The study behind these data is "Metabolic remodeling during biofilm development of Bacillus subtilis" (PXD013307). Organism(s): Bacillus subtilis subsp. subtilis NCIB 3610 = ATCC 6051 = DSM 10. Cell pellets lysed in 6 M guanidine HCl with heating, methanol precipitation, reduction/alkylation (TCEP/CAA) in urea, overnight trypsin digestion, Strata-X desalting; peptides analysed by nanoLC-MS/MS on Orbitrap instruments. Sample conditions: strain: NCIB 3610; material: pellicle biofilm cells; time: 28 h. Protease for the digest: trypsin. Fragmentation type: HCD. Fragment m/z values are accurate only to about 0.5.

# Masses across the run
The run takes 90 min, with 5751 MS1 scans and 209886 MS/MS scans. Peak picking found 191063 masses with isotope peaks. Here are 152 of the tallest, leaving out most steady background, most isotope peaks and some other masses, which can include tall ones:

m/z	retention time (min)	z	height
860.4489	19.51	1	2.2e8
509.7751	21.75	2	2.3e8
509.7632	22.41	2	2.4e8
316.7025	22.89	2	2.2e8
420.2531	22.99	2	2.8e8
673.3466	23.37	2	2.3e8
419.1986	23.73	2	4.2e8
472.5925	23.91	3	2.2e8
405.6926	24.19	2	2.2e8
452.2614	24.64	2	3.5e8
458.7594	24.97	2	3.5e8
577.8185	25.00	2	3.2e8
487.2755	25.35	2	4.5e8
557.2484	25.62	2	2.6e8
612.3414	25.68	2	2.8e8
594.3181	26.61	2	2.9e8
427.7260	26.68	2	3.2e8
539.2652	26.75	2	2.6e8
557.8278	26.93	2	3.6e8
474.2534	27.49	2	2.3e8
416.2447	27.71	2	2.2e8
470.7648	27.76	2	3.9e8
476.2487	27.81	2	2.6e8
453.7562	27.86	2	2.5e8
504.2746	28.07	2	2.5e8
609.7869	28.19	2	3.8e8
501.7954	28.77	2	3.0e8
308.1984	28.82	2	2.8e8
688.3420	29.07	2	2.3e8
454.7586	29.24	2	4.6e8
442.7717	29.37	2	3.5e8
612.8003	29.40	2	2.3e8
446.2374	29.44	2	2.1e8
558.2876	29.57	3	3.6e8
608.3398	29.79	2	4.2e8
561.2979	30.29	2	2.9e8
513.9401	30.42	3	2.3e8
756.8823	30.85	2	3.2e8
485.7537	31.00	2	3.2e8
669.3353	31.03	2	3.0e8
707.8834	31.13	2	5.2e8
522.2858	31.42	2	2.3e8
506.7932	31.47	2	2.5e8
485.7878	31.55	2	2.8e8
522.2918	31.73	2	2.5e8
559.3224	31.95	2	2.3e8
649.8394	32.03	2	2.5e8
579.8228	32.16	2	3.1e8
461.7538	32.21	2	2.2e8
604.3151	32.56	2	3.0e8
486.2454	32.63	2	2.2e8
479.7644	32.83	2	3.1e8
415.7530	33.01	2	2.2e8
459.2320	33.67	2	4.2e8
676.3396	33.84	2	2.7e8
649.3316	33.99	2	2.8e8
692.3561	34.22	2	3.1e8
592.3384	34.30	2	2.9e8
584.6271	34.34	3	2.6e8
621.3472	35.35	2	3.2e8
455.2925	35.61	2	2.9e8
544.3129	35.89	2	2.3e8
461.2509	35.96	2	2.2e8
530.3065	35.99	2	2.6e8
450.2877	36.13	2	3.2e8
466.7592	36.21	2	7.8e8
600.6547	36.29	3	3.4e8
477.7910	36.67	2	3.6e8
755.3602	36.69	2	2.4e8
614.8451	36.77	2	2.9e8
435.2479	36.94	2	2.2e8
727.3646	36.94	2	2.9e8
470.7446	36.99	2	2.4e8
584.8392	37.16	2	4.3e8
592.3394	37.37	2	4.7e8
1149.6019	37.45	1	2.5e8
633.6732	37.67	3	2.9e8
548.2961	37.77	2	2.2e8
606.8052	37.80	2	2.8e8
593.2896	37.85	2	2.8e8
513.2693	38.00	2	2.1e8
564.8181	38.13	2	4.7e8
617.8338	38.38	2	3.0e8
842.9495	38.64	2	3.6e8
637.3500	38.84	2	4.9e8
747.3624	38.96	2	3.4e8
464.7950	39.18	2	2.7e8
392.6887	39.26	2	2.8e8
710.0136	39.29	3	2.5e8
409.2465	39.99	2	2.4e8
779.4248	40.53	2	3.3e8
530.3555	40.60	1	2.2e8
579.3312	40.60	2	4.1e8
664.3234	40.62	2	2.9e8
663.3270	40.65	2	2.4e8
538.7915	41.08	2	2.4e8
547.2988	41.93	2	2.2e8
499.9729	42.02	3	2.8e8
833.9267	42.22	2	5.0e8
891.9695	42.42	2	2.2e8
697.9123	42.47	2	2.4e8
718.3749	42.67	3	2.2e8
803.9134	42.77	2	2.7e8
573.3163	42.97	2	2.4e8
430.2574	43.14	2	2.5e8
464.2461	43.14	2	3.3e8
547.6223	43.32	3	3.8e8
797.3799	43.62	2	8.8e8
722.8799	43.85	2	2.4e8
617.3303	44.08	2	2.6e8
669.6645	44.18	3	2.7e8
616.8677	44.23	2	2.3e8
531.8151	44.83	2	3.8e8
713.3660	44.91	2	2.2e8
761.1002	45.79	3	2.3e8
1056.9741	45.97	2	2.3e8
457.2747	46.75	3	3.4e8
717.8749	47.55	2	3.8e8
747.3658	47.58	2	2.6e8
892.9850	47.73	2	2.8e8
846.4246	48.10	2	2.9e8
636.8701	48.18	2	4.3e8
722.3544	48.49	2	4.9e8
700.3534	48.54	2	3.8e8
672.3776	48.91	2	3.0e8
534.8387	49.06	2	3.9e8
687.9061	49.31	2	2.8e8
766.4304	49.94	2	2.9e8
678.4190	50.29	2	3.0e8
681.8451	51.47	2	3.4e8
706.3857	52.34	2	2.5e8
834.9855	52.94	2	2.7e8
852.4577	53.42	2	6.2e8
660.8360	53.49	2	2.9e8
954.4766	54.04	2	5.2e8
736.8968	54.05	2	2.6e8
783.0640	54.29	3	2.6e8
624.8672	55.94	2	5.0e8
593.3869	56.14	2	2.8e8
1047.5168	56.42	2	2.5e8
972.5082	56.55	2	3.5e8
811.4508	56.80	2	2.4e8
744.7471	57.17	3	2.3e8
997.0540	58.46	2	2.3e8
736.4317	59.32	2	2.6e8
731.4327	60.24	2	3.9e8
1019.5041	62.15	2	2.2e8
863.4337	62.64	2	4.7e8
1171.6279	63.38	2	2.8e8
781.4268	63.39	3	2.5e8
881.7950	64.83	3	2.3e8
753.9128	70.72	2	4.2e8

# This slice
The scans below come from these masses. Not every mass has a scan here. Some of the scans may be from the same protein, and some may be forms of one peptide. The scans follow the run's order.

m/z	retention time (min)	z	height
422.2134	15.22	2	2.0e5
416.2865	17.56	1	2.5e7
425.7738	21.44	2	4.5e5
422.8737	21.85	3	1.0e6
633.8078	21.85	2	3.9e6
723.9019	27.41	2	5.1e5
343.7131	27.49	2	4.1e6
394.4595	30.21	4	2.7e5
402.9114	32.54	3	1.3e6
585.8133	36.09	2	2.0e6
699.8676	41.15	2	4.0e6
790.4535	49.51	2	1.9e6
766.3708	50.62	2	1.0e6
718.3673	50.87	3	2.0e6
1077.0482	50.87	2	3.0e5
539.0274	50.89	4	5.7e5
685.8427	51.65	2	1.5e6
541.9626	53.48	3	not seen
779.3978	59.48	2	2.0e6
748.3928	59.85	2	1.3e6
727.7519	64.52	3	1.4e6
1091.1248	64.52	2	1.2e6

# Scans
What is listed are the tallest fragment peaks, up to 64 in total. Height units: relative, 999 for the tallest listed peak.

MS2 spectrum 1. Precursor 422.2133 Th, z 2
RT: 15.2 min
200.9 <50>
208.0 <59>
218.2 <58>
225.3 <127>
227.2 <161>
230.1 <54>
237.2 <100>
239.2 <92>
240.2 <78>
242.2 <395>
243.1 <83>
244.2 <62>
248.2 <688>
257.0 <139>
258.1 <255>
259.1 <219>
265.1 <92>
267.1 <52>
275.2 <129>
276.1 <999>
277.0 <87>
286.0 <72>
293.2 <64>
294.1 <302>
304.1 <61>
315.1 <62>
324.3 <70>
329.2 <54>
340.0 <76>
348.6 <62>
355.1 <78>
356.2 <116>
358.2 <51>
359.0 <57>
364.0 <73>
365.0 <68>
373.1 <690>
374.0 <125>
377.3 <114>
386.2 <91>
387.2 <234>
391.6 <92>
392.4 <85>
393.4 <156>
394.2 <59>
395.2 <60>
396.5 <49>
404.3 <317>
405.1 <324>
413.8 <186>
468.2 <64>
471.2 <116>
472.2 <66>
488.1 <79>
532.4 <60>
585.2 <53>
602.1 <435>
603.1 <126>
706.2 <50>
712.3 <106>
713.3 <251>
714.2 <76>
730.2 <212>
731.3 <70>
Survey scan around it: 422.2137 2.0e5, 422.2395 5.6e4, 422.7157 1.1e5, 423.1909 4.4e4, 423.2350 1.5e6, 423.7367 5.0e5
Labelled peaks: y2 +EK 276.1, y3 +P 373.1, y4 +D 488.1, y5 +N 602.1, y6 +Q 730.2, b2 +LQ 242.2, b3 +N 356.2, b4 +D 471.2, y2-H2O 258.1, y3-H2O 355.1, y5-NH3 585.2, y6-H2O 712.3, y6-NH3 713.3, y3 isotope 374.0, y5 isotope 603.1, y6-NH3 isotope 714.2, y6 isotope 731.3
Candidates:
  LQNDPEK, 99%

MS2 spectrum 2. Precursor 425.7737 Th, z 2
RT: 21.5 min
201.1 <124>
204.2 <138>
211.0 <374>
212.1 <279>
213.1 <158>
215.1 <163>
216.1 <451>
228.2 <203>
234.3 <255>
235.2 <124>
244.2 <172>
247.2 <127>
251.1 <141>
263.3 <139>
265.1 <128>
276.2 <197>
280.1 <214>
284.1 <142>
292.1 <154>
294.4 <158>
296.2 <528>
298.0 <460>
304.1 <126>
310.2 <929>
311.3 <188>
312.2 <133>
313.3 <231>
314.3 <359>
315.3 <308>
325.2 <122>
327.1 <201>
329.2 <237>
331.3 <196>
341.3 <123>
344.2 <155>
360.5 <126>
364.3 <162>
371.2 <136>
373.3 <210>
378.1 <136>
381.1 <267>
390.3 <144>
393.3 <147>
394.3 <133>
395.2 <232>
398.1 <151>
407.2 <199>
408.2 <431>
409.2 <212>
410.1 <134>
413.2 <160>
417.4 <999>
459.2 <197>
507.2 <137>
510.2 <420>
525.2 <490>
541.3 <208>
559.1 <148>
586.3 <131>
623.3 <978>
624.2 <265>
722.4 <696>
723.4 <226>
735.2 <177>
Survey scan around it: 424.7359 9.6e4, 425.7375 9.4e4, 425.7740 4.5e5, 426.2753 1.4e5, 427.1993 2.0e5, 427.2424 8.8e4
Labelled peaks: y2 +YK 310.2, y4 +TV 510.2, y5 +I 623.3, y6 +V 722.4, b2 +KV 228.2, b3 +I 341.3, b5 +TV 541.3, y2-H2O 292.1, b2-NH3 211.0, a3 313.3, y5 isotope 624.2, y6 isotope 723.4
Candidates:
  KVITVYK, 99%

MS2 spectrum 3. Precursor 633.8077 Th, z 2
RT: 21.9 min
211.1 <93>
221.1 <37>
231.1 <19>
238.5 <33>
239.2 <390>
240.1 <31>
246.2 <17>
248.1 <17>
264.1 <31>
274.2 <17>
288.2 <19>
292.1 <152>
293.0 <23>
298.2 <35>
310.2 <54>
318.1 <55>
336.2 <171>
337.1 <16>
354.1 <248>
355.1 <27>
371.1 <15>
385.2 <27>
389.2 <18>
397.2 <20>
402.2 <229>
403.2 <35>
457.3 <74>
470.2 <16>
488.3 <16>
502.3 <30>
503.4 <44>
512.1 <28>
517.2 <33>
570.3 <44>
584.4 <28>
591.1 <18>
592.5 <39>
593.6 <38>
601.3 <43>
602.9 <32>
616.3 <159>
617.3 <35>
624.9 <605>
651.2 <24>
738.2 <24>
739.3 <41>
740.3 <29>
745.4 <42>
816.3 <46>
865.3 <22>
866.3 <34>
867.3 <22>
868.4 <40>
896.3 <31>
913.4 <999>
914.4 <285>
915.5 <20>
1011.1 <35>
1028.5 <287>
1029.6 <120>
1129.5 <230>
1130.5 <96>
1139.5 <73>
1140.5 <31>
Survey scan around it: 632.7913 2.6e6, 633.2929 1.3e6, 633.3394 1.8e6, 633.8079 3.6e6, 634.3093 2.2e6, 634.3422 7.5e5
Labelled peaks: y2 +IR 288.2, y3 +N 402.2, y4 +D 517.2, y5 +V 616.3, y6 +E 745.4, y8 +PA 913.4, y8^2+ 457.3, y9 +D 1028.5, y10 +T 1129.5, b2 +HT 239.2, b3 +D 354.1, b6 +PAE 651.2, b8 +VD 865.3, y3-NH3 385.2, b2-H2O 221.1, b3-H2O 336.2, a2 211.1, precursor-H2O^2+ 624.9, b3 isotope 355.1, y3 isotope 403.2, y5 isotope 617.3, y8 isotope 914.4, y9 isotope 1029.6, y10 isotope 1130.5
Candidates:
  HTDPAEVDNIR, 99%

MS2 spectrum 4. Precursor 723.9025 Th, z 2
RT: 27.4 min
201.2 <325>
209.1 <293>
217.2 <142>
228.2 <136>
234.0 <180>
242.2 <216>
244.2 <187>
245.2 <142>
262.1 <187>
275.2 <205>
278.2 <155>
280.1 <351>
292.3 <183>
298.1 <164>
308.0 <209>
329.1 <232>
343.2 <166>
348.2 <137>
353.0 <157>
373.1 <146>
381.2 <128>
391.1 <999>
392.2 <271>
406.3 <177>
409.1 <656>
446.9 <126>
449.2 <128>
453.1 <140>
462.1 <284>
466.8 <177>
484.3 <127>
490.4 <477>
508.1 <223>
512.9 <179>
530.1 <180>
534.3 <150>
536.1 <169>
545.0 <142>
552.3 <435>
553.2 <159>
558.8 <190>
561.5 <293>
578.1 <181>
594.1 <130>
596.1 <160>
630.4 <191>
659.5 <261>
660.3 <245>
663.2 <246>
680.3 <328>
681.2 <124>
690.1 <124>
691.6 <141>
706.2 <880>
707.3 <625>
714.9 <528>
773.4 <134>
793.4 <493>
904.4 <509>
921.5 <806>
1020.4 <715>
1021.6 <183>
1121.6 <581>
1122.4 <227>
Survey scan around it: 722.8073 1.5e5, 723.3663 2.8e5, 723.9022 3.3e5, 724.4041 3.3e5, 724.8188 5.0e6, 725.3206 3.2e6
Labelled peaks: y2 +KK 275.2, y4 +NY 552.3, y5 +Q 680.3, y6 +I 793.4, y7 +Q 921.5, y8 +V 1020.4, y9 +T 1121.6, y9^2+ 561.5, y11^2+ +PV 659.5, y4-H2O 534.3, b2-H2O 209.1, b4-H2O 409.1, a3 298.1, precursor-H2O^2+ 714.9, y4 isotope 553.2, y5 isotope 681.2, y8 isotope 1021.6
Candidates:
  EPVTVQIQNYKK, 99%

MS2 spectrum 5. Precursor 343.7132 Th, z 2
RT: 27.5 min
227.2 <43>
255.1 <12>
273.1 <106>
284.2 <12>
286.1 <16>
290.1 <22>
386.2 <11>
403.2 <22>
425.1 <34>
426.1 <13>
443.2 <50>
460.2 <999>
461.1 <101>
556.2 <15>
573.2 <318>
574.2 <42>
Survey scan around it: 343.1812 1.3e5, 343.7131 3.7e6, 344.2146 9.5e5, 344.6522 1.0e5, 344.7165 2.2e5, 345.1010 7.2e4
Labelled peaks: y4 403.2, y6 +GL 573.2, y6 isotope 574.2
Candidates:
  LGLAANK, 60%
  LLGAANK, 15%

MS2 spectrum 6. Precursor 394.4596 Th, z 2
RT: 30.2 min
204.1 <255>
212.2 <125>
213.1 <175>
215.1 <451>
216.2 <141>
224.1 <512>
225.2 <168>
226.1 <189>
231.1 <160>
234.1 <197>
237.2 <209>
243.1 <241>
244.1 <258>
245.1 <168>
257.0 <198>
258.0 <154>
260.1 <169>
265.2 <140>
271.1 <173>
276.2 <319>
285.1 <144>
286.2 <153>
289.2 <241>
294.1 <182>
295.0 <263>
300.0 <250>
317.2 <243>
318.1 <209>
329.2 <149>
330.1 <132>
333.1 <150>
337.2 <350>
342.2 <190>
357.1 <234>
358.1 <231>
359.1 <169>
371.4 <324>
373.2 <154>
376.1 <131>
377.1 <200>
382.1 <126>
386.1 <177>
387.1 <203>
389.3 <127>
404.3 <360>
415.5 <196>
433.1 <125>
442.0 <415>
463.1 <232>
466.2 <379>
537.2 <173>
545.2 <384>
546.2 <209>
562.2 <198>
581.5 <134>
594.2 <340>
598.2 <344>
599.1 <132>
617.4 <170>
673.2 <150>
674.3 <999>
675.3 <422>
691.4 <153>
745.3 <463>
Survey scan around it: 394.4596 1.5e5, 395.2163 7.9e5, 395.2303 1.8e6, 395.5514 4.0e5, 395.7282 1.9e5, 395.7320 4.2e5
Labelled peaks: -
Candidates: unknown

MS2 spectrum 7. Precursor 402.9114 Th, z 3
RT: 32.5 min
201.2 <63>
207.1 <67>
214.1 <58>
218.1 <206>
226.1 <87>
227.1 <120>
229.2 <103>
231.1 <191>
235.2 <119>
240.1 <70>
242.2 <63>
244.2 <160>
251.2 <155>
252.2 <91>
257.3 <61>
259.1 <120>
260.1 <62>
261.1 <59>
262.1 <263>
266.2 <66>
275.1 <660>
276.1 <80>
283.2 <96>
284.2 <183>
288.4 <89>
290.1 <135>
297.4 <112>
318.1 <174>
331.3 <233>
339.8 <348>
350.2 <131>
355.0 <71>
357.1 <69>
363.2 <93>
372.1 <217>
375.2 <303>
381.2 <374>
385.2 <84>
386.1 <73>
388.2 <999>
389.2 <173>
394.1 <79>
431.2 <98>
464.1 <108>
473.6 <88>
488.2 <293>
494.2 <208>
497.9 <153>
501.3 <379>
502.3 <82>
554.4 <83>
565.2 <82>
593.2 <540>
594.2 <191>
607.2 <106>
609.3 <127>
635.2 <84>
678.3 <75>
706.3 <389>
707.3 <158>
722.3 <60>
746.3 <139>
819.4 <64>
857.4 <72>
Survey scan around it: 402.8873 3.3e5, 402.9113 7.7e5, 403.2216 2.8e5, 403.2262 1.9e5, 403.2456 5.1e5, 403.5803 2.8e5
Labelled peaks: y2 +AK 218.1, y3 +G 275.1, y4 +L 388.2, y5 +I 501.3, y5^2+ 251.2, y8 +NEL 857.4, y9^2+ +H 497.9, y10^2+ +L 554.4, b3 +VLH 350.2, b4 +N 464.1, b5 +E 593.2, b5^2+ 297.4, b6 +L 706.3, b7 +I 819.4, y4 isotope 389.2, y5 isotope 502.3, b5 isotope 594.2, b6 isotope 707.3
Candidates:
  VLHNELILGAK, 99%

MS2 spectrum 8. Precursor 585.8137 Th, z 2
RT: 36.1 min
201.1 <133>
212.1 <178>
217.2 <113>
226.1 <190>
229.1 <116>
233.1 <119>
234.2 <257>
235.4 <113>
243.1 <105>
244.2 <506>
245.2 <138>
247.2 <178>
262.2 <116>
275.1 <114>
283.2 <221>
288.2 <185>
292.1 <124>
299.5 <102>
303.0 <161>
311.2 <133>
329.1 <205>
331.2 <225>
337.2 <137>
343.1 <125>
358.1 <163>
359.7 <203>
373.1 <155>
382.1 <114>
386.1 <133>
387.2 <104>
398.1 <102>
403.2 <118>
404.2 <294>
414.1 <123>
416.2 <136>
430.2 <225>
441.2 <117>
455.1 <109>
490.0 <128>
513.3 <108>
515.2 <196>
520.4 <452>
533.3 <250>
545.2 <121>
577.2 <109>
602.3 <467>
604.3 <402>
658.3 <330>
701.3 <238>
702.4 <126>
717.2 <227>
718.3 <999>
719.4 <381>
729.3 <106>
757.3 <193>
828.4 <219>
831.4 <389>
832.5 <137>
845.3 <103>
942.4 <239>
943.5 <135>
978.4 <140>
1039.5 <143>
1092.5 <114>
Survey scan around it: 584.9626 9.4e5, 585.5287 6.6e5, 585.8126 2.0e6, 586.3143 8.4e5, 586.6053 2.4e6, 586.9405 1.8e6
Labelled peaks: y2 +PK 244.2, y3 +S 331.2, y4 +V 430.2, y5 +D 545.2, y6 +L 658.3, y7 +V 757.3, y8 +A 828.4, y9 +N 942.4, y10 +P 1039.5, y10^2+ 520.4, b2 +MP 229.1, b3 +N 343.1, b4 +A 414.1, b5 +V 513.3, y2-H2O 226.1, a2 201.1, a4 386.1, y9 isotope 943.5
Candidates:
  MPNAVLDVSPK, 99%

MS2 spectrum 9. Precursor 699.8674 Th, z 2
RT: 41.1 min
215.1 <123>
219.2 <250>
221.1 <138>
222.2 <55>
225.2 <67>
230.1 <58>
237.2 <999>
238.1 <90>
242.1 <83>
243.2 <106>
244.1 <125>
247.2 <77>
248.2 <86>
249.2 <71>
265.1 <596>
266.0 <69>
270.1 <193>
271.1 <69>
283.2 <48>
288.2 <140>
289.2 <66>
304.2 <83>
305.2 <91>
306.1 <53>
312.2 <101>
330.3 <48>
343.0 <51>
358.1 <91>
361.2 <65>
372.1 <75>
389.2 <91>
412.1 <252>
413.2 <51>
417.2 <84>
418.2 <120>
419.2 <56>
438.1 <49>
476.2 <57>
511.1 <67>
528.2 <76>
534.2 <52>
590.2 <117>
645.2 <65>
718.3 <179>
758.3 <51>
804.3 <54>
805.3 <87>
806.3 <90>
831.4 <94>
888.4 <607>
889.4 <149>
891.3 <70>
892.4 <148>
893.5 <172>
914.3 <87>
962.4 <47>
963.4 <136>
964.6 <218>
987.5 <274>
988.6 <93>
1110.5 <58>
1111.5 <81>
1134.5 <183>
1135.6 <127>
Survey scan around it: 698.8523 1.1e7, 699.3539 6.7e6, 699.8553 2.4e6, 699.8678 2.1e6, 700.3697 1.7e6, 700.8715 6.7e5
Labelled peaks: y2 +TK 248.2, y3 +I 361.2, y4 +D 476.2, y5 +N 590.2, y6 +Q 718.3, y7 +I 831.4, y8 +G 888.4, y9 +V 987.5, y10 +F 1134.5, b2 +TY 265.1, b3 +F 412.1, b4 +V 511.1, y2-H2O 230.1, b2-H2O 247.2, a2 237.2, b3 isotope 413.2, y8 isotope 889.4, y9 isotope 988.6, y10 isotope 1135.6
Candidates:
  TYFVGIQNDITK, 99%

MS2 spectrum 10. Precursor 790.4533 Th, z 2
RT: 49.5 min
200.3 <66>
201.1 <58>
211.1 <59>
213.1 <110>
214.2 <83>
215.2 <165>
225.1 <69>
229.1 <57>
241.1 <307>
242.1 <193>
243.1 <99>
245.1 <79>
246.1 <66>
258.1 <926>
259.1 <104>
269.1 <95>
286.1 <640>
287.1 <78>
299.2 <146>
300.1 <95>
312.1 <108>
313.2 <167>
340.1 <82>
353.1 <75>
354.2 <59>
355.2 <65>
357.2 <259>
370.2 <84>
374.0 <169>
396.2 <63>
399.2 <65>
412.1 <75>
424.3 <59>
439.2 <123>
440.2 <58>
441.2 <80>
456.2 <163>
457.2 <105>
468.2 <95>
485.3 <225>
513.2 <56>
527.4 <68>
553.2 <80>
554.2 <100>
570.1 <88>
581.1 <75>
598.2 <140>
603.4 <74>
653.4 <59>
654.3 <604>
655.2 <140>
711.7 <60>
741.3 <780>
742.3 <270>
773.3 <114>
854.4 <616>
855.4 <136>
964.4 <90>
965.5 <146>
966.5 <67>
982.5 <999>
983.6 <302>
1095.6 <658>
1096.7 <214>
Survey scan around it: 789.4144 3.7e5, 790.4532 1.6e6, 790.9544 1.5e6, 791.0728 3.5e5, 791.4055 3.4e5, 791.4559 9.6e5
Labelled peaks: y4 456.2, y6 +PT 654.3, y7 +S 741.3, y8 +L 854.4, y9 +Q 982.5, y10 +I 1095.6, b2 +WV 286.1, b3 +A 357.2, b4 +Q 485.3, b5 +I 598.2, y2-NH3 229.1, y4-NH3 439.2, y9-H2O 964.4, y9-NH3 965.5, b4-NH3 468.2, b5-NH3 581.1, a2 258.1, y6 isotope 655.2, y7 isotope 742.3, y8 isotope 855.4, y9-NH3 isotope 966.5, y9 isotope 983.6, y10 isotope 1096.7
Candidates:
  WVAQIQLSPTPLAR, 99%

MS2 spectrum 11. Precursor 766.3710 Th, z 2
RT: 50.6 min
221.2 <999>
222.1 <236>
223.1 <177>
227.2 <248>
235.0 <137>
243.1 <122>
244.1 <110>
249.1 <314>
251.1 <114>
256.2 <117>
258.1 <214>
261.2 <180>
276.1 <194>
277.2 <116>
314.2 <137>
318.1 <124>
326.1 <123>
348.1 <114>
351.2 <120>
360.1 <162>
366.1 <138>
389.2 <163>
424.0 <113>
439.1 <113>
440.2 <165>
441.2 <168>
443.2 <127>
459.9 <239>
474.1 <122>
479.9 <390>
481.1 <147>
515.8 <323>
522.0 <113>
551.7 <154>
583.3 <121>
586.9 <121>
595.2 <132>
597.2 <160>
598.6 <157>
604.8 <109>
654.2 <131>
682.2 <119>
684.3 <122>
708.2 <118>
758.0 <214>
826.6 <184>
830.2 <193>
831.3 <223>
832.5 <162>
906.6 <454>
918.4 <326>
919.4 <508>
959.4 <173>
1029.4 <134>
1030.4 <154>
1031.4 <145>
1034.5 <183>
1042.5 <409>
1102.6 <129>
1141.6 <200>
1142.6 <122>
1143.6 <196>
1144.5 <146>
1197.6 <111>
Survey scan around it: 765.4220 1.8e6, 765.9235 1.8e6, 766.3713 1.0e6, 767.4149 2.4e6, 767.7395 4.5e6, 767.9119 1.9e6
Labelled peaks: y3 +GFK 351.2, y4 +E 479.9, y5 +D 595.2, y6 +L 708.2, y8 +PL 918.4, y8^2+ 459.9, b2 +TF 249.1, y2-H2O 276.1, b3-H2O 318.1, b8-H2O 919.4, b9-H2O 1034.5, a2 221.2
Candidates:
  TFSYDPLLDEGFK, 99%

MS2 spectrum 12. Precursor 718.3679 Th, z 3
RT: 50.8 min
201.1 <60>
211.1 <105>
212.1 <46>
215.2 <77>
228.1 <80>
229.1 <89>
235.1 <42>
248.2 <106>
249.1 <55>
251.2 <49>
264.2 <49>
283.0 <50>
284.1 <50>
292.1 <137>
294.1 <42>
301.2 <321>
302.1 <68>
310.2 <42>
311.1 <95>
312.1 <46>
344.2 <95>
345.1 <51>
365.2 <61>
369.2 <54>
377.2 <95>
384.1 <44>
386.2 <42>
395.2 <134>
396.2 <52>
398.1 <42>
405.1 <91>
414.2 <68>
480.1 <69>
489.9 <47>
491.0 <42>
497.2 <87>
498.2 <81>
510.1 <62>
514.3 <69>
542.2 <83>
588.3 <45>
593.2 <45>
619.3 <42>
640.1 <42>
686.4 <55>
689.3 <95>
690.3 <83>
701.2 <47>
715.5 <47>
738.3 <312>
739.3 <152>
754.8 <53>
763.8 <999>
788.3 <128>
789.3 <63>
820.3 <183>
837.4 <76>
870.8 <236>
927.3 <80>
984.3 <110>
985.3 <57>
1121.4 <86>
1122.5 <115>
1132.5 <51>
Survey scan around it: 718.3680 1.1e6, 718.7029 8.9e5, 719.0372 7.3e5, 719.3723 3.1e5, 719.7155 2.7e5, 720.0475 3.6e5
Labelled peaks: y2 +TK 248.2, y3 +F 395.2, y4 +D 510.1, y6 +PM 738.3, y7 +V 837.4, y9 +HF 1121.4, y11^2+ +HL 686.4, y13^2+ +PG 763.8, b3 +DAN 301.2, b4 +L 414.2, y3-H2O 377.2, b3-H2O 283.0, b5-H2O 497.2, y7-NH3 or y14^2+ 820.3, y15^2+ or b16-H2O^2+ 870.8, y8 or y17^2+ 984.3, y6 isotope 739.3
Candidates:
  DANLTIPGHLHFVPMDFTK, 99%

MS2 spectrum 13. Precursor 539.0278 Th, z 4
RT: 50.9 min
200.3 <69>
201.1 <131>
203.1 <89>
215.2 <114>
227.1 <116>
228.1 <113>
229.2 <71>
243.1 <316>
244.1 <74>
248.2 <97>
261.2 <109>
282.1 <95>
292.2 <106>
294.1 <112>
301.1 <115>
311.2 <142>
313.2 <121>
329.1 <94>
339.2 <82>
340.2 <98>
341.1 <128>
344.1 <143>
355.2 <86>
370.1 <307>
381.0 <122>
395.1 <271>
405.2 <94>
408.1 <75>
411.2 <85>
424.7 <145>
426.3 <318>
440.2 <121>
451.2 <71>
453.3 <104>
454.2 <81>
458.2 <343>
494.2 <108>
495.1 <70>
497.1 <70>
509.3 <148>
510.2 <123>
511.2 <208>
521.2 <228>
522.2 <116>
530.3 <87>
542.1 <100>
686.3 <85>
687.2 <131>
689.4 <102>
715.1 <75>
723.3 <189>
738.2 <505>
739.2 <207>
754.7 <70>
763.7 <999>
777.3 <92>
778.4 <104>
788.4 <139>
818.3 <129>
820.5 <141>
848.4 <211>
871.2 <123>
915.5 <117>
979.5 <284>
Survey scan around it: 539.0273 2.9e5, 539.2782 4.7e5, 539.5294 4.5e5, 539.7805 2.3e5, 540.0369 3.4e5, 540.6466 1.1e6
The same neutral mass as scan 12, in a different charge state and at about the same time. Shared peaks include scan 12's b3, y2, y3, y6, y11^2+ and y13^2+.
Labelled peaks: y2 +TK 248.2, y3 +F 395.1, y6 +PMD 738.2, y6^2+ 370.1, y11^2+ 686.3, y11^3+ 458.2, y12^2+ +G 715.1, y13^2+ +P 763.7, b3 +DAN 301.1, b5-H2O 497.1, b9-H2O^2+ 451.2, y6 isotope 739.2
Candidates:
  DANLTIPGHLHFVPMDFTK, 90%

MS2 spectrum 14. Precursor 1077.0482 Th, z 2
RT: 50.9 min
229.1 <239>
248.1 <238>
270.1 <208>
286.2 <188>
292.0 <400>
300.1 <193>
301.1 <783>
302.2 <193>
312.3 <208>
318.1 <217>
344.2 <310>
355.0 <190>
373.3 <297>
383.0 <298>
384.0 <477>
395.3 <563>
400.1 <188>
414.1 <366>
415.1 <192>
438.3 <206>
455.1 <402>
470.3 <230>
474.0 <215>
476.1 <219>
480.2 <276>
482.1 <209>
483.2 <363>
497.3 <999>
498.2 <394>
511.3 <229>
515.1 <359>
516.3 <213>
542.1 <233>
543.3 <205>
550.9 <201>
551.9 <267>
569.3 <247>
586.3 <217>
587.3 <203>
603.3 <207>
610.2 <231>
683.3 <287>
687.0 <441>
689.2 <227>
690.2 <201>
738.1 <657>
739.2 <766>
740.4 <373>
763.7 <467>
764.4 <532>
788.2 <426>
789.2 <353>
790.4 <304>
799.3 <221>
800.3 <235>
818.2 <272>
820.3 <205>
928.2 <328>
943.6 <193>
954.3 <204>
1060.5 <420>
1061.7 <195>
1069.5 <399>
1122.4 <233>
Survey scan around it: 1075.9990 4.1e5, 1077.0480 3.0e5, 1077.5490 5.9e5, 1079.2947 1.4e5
Same neutral mass as scan 12, at another charge and at about the same time. The peaks in common include scan 12's b3, b4, y2, y3, y6 and y13^2+.
Labelled peaks: y2 +TK 248.1, y3 +F 395.3, y6 +PMD 738.1, y13^2+ 763.7, b3 +DAN 301.1, b4 +L 414.1, b5 +T 515.1, b5-H2O 497.3, b6-H2O 610.2, b8-H2O 764.4, y7-NH3 or y14^2+ 820.3, b5-H2O isotope 498.2
Candidates:
  DANLTIPGHLHFVPMDFTK, 90%

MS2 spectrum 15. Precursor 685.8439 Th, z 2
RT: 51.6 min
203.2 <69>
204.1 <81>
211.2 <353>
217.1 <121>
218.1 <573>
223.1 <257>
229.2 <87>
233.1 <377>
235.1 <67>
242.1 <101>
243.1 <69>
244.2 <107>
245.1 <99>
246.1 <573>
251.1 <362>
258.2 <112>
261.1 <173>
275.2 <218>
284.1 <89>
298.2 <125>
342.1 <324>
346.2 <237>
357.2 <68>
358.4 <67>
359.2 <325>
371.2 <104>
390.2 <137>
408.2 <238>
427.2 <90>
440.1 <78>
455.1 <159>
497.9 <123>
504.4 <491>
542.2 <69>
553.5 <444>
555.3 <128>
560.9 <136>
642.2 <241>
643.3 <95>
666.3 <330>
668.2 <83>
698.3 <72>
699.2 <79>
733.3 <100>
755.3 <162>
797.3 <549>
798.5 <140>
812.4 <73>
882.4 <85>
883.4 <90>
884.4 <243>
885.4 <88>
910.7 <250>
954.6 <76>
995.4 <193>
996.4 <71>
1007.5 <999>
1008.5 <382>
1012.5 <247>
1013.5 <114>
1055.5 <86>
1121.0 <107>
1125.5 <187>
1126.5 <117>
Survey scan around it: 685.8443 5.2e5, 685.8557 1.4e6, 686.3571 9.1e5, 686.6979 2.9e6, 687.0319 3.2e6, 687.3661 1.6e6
Labelled peaks: y2 +NK 261.1, y3 +F 408.2, y4 +F 555.3, y5 +S 642.2, y6 +I 755.3, y7 +E 884.4, y8 +Q 1012.5, y9 +I 1125.5, b2 +NM 246.1, b3 +I 359.2, y3-H2O 390.2, b3-NH3 342.1, a2 218.1, y5 isotope 643.3, y7 isotope 885.4, y8 isotope 1013.5, y9 isotope 1126.5
Candidates:
  NMIQEISFFNK, 99%

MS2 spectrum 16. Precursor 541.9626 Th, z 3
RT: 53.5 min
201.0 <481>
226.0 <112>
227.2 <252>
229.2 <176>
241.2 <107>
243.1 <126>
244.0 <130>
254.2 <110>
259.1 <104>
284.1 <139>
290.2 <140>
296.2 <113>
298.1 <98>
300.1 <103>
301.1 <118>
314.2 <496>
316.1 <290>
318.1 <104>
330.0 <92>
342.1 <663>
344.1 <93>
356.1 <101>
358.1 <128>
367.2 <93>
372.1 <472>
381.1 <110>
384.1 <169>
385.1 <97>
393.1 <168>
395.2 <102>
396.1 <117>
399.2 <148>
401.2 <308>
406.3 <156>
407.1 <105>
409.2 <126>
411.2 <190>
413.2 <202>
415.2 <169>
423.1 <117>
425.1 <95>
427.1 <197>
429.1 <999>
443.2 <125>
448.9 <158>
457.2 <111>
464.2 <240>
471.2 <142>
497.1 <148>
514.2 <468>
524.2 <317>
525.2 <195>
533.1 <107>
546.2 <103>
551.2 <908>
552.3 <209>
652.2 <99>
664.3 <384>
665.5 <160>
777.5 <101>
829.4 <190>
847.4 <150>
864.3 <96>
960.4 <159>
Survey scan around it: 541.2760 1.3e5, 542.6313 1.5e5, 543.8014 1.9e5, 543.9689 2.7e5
Labelled peaks: y3 +FAR 393.1, y4 +A 464.2, y5 +S 551.2, y6 +I 664.3, y7 +L 777.5, b2 +KN 243.1, b3 +E 372.1, b5 +SS 546.2, b8 +LTS 847.4, b9 +L 960.4, b2-NH3 226.0, b8-H2O 829.4, b8-H2O^2+ 415.2, a3 344.1, y5 isotope 552.3, y6 isotope 665.5
Candidates:
  KNESSLTSLISAFAR, 99%

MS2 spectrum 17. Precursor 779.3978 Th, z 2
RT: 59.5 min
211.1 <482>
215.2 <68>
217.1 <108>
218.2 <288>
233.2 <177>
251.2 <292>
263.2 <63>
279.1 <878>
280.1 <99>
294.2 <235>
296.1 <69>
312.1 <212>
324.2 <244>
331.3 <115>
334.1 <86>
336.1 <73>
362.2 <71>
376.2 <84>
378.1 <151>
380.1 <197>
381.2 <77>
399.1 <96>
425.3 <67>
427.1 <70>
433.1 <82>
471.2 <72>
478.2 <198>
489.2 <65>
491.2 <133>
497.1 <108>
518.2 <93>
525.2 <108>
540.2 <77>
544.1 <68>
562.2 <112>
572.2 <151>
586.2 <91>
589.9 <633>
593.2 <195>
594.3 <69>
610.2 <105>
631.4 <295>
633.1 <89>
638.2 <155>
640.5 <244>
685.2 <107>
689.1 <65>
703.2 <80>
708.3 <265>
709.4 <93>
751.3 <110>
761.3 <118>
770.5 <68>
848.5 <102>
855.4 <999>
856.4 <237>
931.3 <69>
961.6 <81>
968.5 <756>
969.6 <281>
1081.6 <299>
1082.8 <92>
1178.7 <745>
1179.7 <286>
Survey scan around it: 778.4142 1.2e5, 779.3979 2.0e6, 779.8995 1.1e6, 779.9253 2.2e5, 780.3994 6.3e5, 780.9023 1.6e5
Labelled peaks: y2 +AK 218.2, y3 +I 331.3, y4 +F 478.2, y5 +D 593.2, y6 +D 708.3, y7 +F 855.4, y8 +I 968.5, y9 +L 1081.6, y10 +P 1178.7, y10^2+ 589.9, y11^2+ +T 640.5, b2 +YD 279.1, b3 +T 380.1, b6 +PLI 703.2, b3-H2O 362.2, b5-H2O 572.2, b6-H2O 685.2, a2 251.2, a5 562.2, precursor-H2O^2+ 770.5, y5 isotope 594.3, y6 isotope 709.4, y7 isotope 856.4, y8 isotope 969.6, y9 isotope 1082.8, y10 isotope 1179.7
Candidates:
  YDTPLIFDDFIAK, 99%

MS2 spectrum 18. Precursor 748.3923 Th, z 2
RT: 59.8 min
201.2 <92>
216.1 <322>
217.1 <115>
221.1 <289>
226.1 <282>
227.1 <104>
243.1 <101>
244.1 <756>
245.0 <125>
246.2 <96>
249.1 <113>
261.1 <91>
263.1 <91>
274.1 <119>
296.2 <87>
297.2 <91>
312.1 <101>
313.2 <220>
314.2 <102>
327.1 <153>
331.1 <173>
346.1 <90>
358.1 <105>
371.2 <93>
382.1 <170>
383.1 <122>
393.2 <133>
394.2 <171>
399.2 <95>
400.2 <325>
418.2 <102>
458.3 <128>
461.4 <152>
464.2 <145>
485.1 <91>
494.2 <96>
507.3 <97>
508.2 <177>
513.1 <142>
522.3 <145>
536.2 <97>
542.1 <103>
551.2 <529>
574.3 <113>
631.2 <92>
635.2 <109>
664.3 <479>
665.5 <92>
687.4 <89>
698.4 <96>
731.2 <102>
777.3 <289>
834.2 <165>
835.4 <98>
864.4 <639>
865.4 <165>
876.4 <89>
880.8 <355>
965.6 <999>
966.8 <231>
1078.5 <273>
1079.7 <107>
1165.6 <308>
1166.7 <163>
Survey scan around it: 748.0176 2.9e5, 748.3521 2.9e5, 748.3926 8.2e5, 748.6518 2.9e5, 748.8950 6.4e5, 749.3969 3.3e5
Compared with scan 16, the neutral mass is about 128.10 Da lighter. Recurring here: scan 16's y3, y4, y5, y6 and y7. Moved by the same mass: that scan's b3 to 244.1 (b2 here), b5 to 418.2 (b4 here).
Labelled peaks: y3 +FAR 393.2, y4 +A 464.2, y5 +S 551.2, y6 +I 664.3, y7 +L 777.3, y8 +S 864.4, y9 +T 965.6, y10 +L 1078.5, y11 +S 1165.6, b2 +NE 244.1, b3 +S 331.1, b4 +S 418.2, b4-H2O 400.2, b5-H2O 513.1, a2 216.1, y6 isotope 665.5, y8 isotope 865.4, y11 isotope 1166.7
Candidates:
  NESSLTSLISAFAR, 99%

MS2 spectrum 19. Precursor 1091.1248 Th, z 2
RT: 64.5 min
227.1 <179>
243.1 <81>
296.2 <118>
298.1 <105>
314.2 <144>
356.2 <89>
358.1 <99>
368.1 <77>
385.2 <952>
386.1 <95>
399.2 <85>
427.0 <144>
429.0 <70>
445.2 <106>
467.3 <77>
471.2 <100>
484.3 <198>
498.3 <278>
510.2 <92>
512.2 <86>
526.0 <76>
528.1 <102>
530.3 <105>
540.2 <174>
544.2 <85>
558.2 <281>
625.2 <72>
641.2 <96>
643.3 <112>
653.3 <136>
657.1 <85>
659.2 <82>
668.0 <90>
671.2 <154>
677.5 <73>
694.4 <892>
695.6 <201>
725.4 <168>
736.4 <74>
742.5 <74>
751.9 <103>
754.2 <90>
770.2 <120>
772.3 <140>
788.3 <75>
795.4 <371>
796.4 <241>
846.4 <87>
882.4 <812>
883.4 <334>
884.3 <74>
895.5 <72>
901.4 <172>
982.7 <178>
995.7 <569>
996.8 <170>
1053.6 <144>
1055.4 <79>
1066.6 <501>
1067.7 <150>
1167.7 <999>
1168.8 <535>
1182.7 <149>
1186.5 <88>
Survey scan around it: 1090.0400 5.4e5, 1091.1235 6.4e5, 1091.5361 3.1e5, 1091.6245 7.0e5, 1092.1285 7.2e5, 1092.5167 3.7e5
Labelled peaks: y3 +PIR 385.2, y4 +V 484.3, y6 +PI 694.4, y7 +T 795.4, y8 +S 882.4, y9 +L 995.7, y10 +A 1066.6, y11 +T 1167.7, b2 +LL 227.1, b3 +E 356.2, b4 +D 471.2, b5 +S 558.2, b6 +L 671.2, b7 +T 772.3, b8 +E 901.4, b11 +ITA 1186.5, y3-NH3 368.1, y4-NH3 467.3, y6-NH3 677.5, b5-H2O 540.2, b6-H2O 653.3, a5 530.3, a6 643.3, y3 isotope 386.1, y6 isotope 695.6, y7 isotope 796.4, y8 isotope 883.4, y9 isotope 996.8, y10 isotope 1067.7, y11 isotope 1168.8
Candidates:
  LLEDSLTEITALSTPIVPIR, 99%

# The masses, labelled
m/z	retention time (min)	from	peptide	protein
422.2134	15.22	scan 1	LQNDPEK	yktD
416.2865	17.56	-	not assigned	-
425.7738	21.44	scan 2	KVITVYK	ydjM
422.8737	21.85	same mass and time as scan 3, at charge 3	HTDPAEVDNIR	pfyP
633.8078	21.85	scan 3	HTDPAEVDNIR	pfyP
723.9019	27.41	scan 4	EPVTVQIQNYKK	pfyP
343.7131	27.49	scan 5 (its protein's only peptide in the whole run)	LGLAANK (uncertain)	Uncharacterized protein (A0A8I1WEK0), if the peptide is right (rests on one peptide)
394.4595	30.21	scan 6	not assigned	-
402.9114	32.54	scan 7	VLHNELILGAK	yktD
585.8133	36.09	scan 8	MPNAVLDVSPK	ydjM
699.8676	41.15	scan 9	TYFVGIQNDITK	pfyP
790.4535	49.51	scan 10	WVAQIQLSPTPLAR	yktD
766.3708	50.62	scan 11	TFSYDPLLDEGFK	yktD
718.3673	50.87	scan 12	DANLTIPGHLHFVPMDFTK	yktD
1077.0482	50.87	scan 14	DANLTIPGHLHFVPMDFTK	yktD
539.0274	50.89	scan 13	DANLTIPGHLHFVPMDFTK	yktD
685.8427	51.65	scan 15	NMIQEISFFNK	yktD
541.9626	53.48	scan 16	KNESSLTSLISAFAR	yktD
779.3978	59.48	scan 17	YDTPLIFDDFIAK	yktD
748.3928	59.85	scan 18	NESSLTSLISAFAR	yktD
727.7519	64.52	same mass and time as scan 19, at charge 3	LLEDSLTEITALSTPIVPIR	pfyP
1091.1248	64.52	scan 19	LLEDSLTEITALSTPIVPIR	pfyP

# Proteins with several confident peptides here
- Scans 1, 7, 10, 11, 12, 13, 14, 15, 16, 17 and 18: 9 peptides of Putative S-adenosyl-L-methionine-dependent methyltransferase YktD (yktD, Q45500). These scans cover residues 3-17, 23-35, 49-59, 65-71, 75-88, 95-105 and 148-179 of its 304 residues.
- Scans 2 and 8: 2 peptides of Uncharacterized protein YdjM (ydjM, P40775). These scans cover residues 81-87 and 93-103 of its 123 residues.
- Scans 3, 4, 9 and 19: 4 peptides of Blue-light photoreceptor (pfyP, O34627). These scans cover residues 69-79, 86-97, 117-128 and 135-154 of its 261 residues.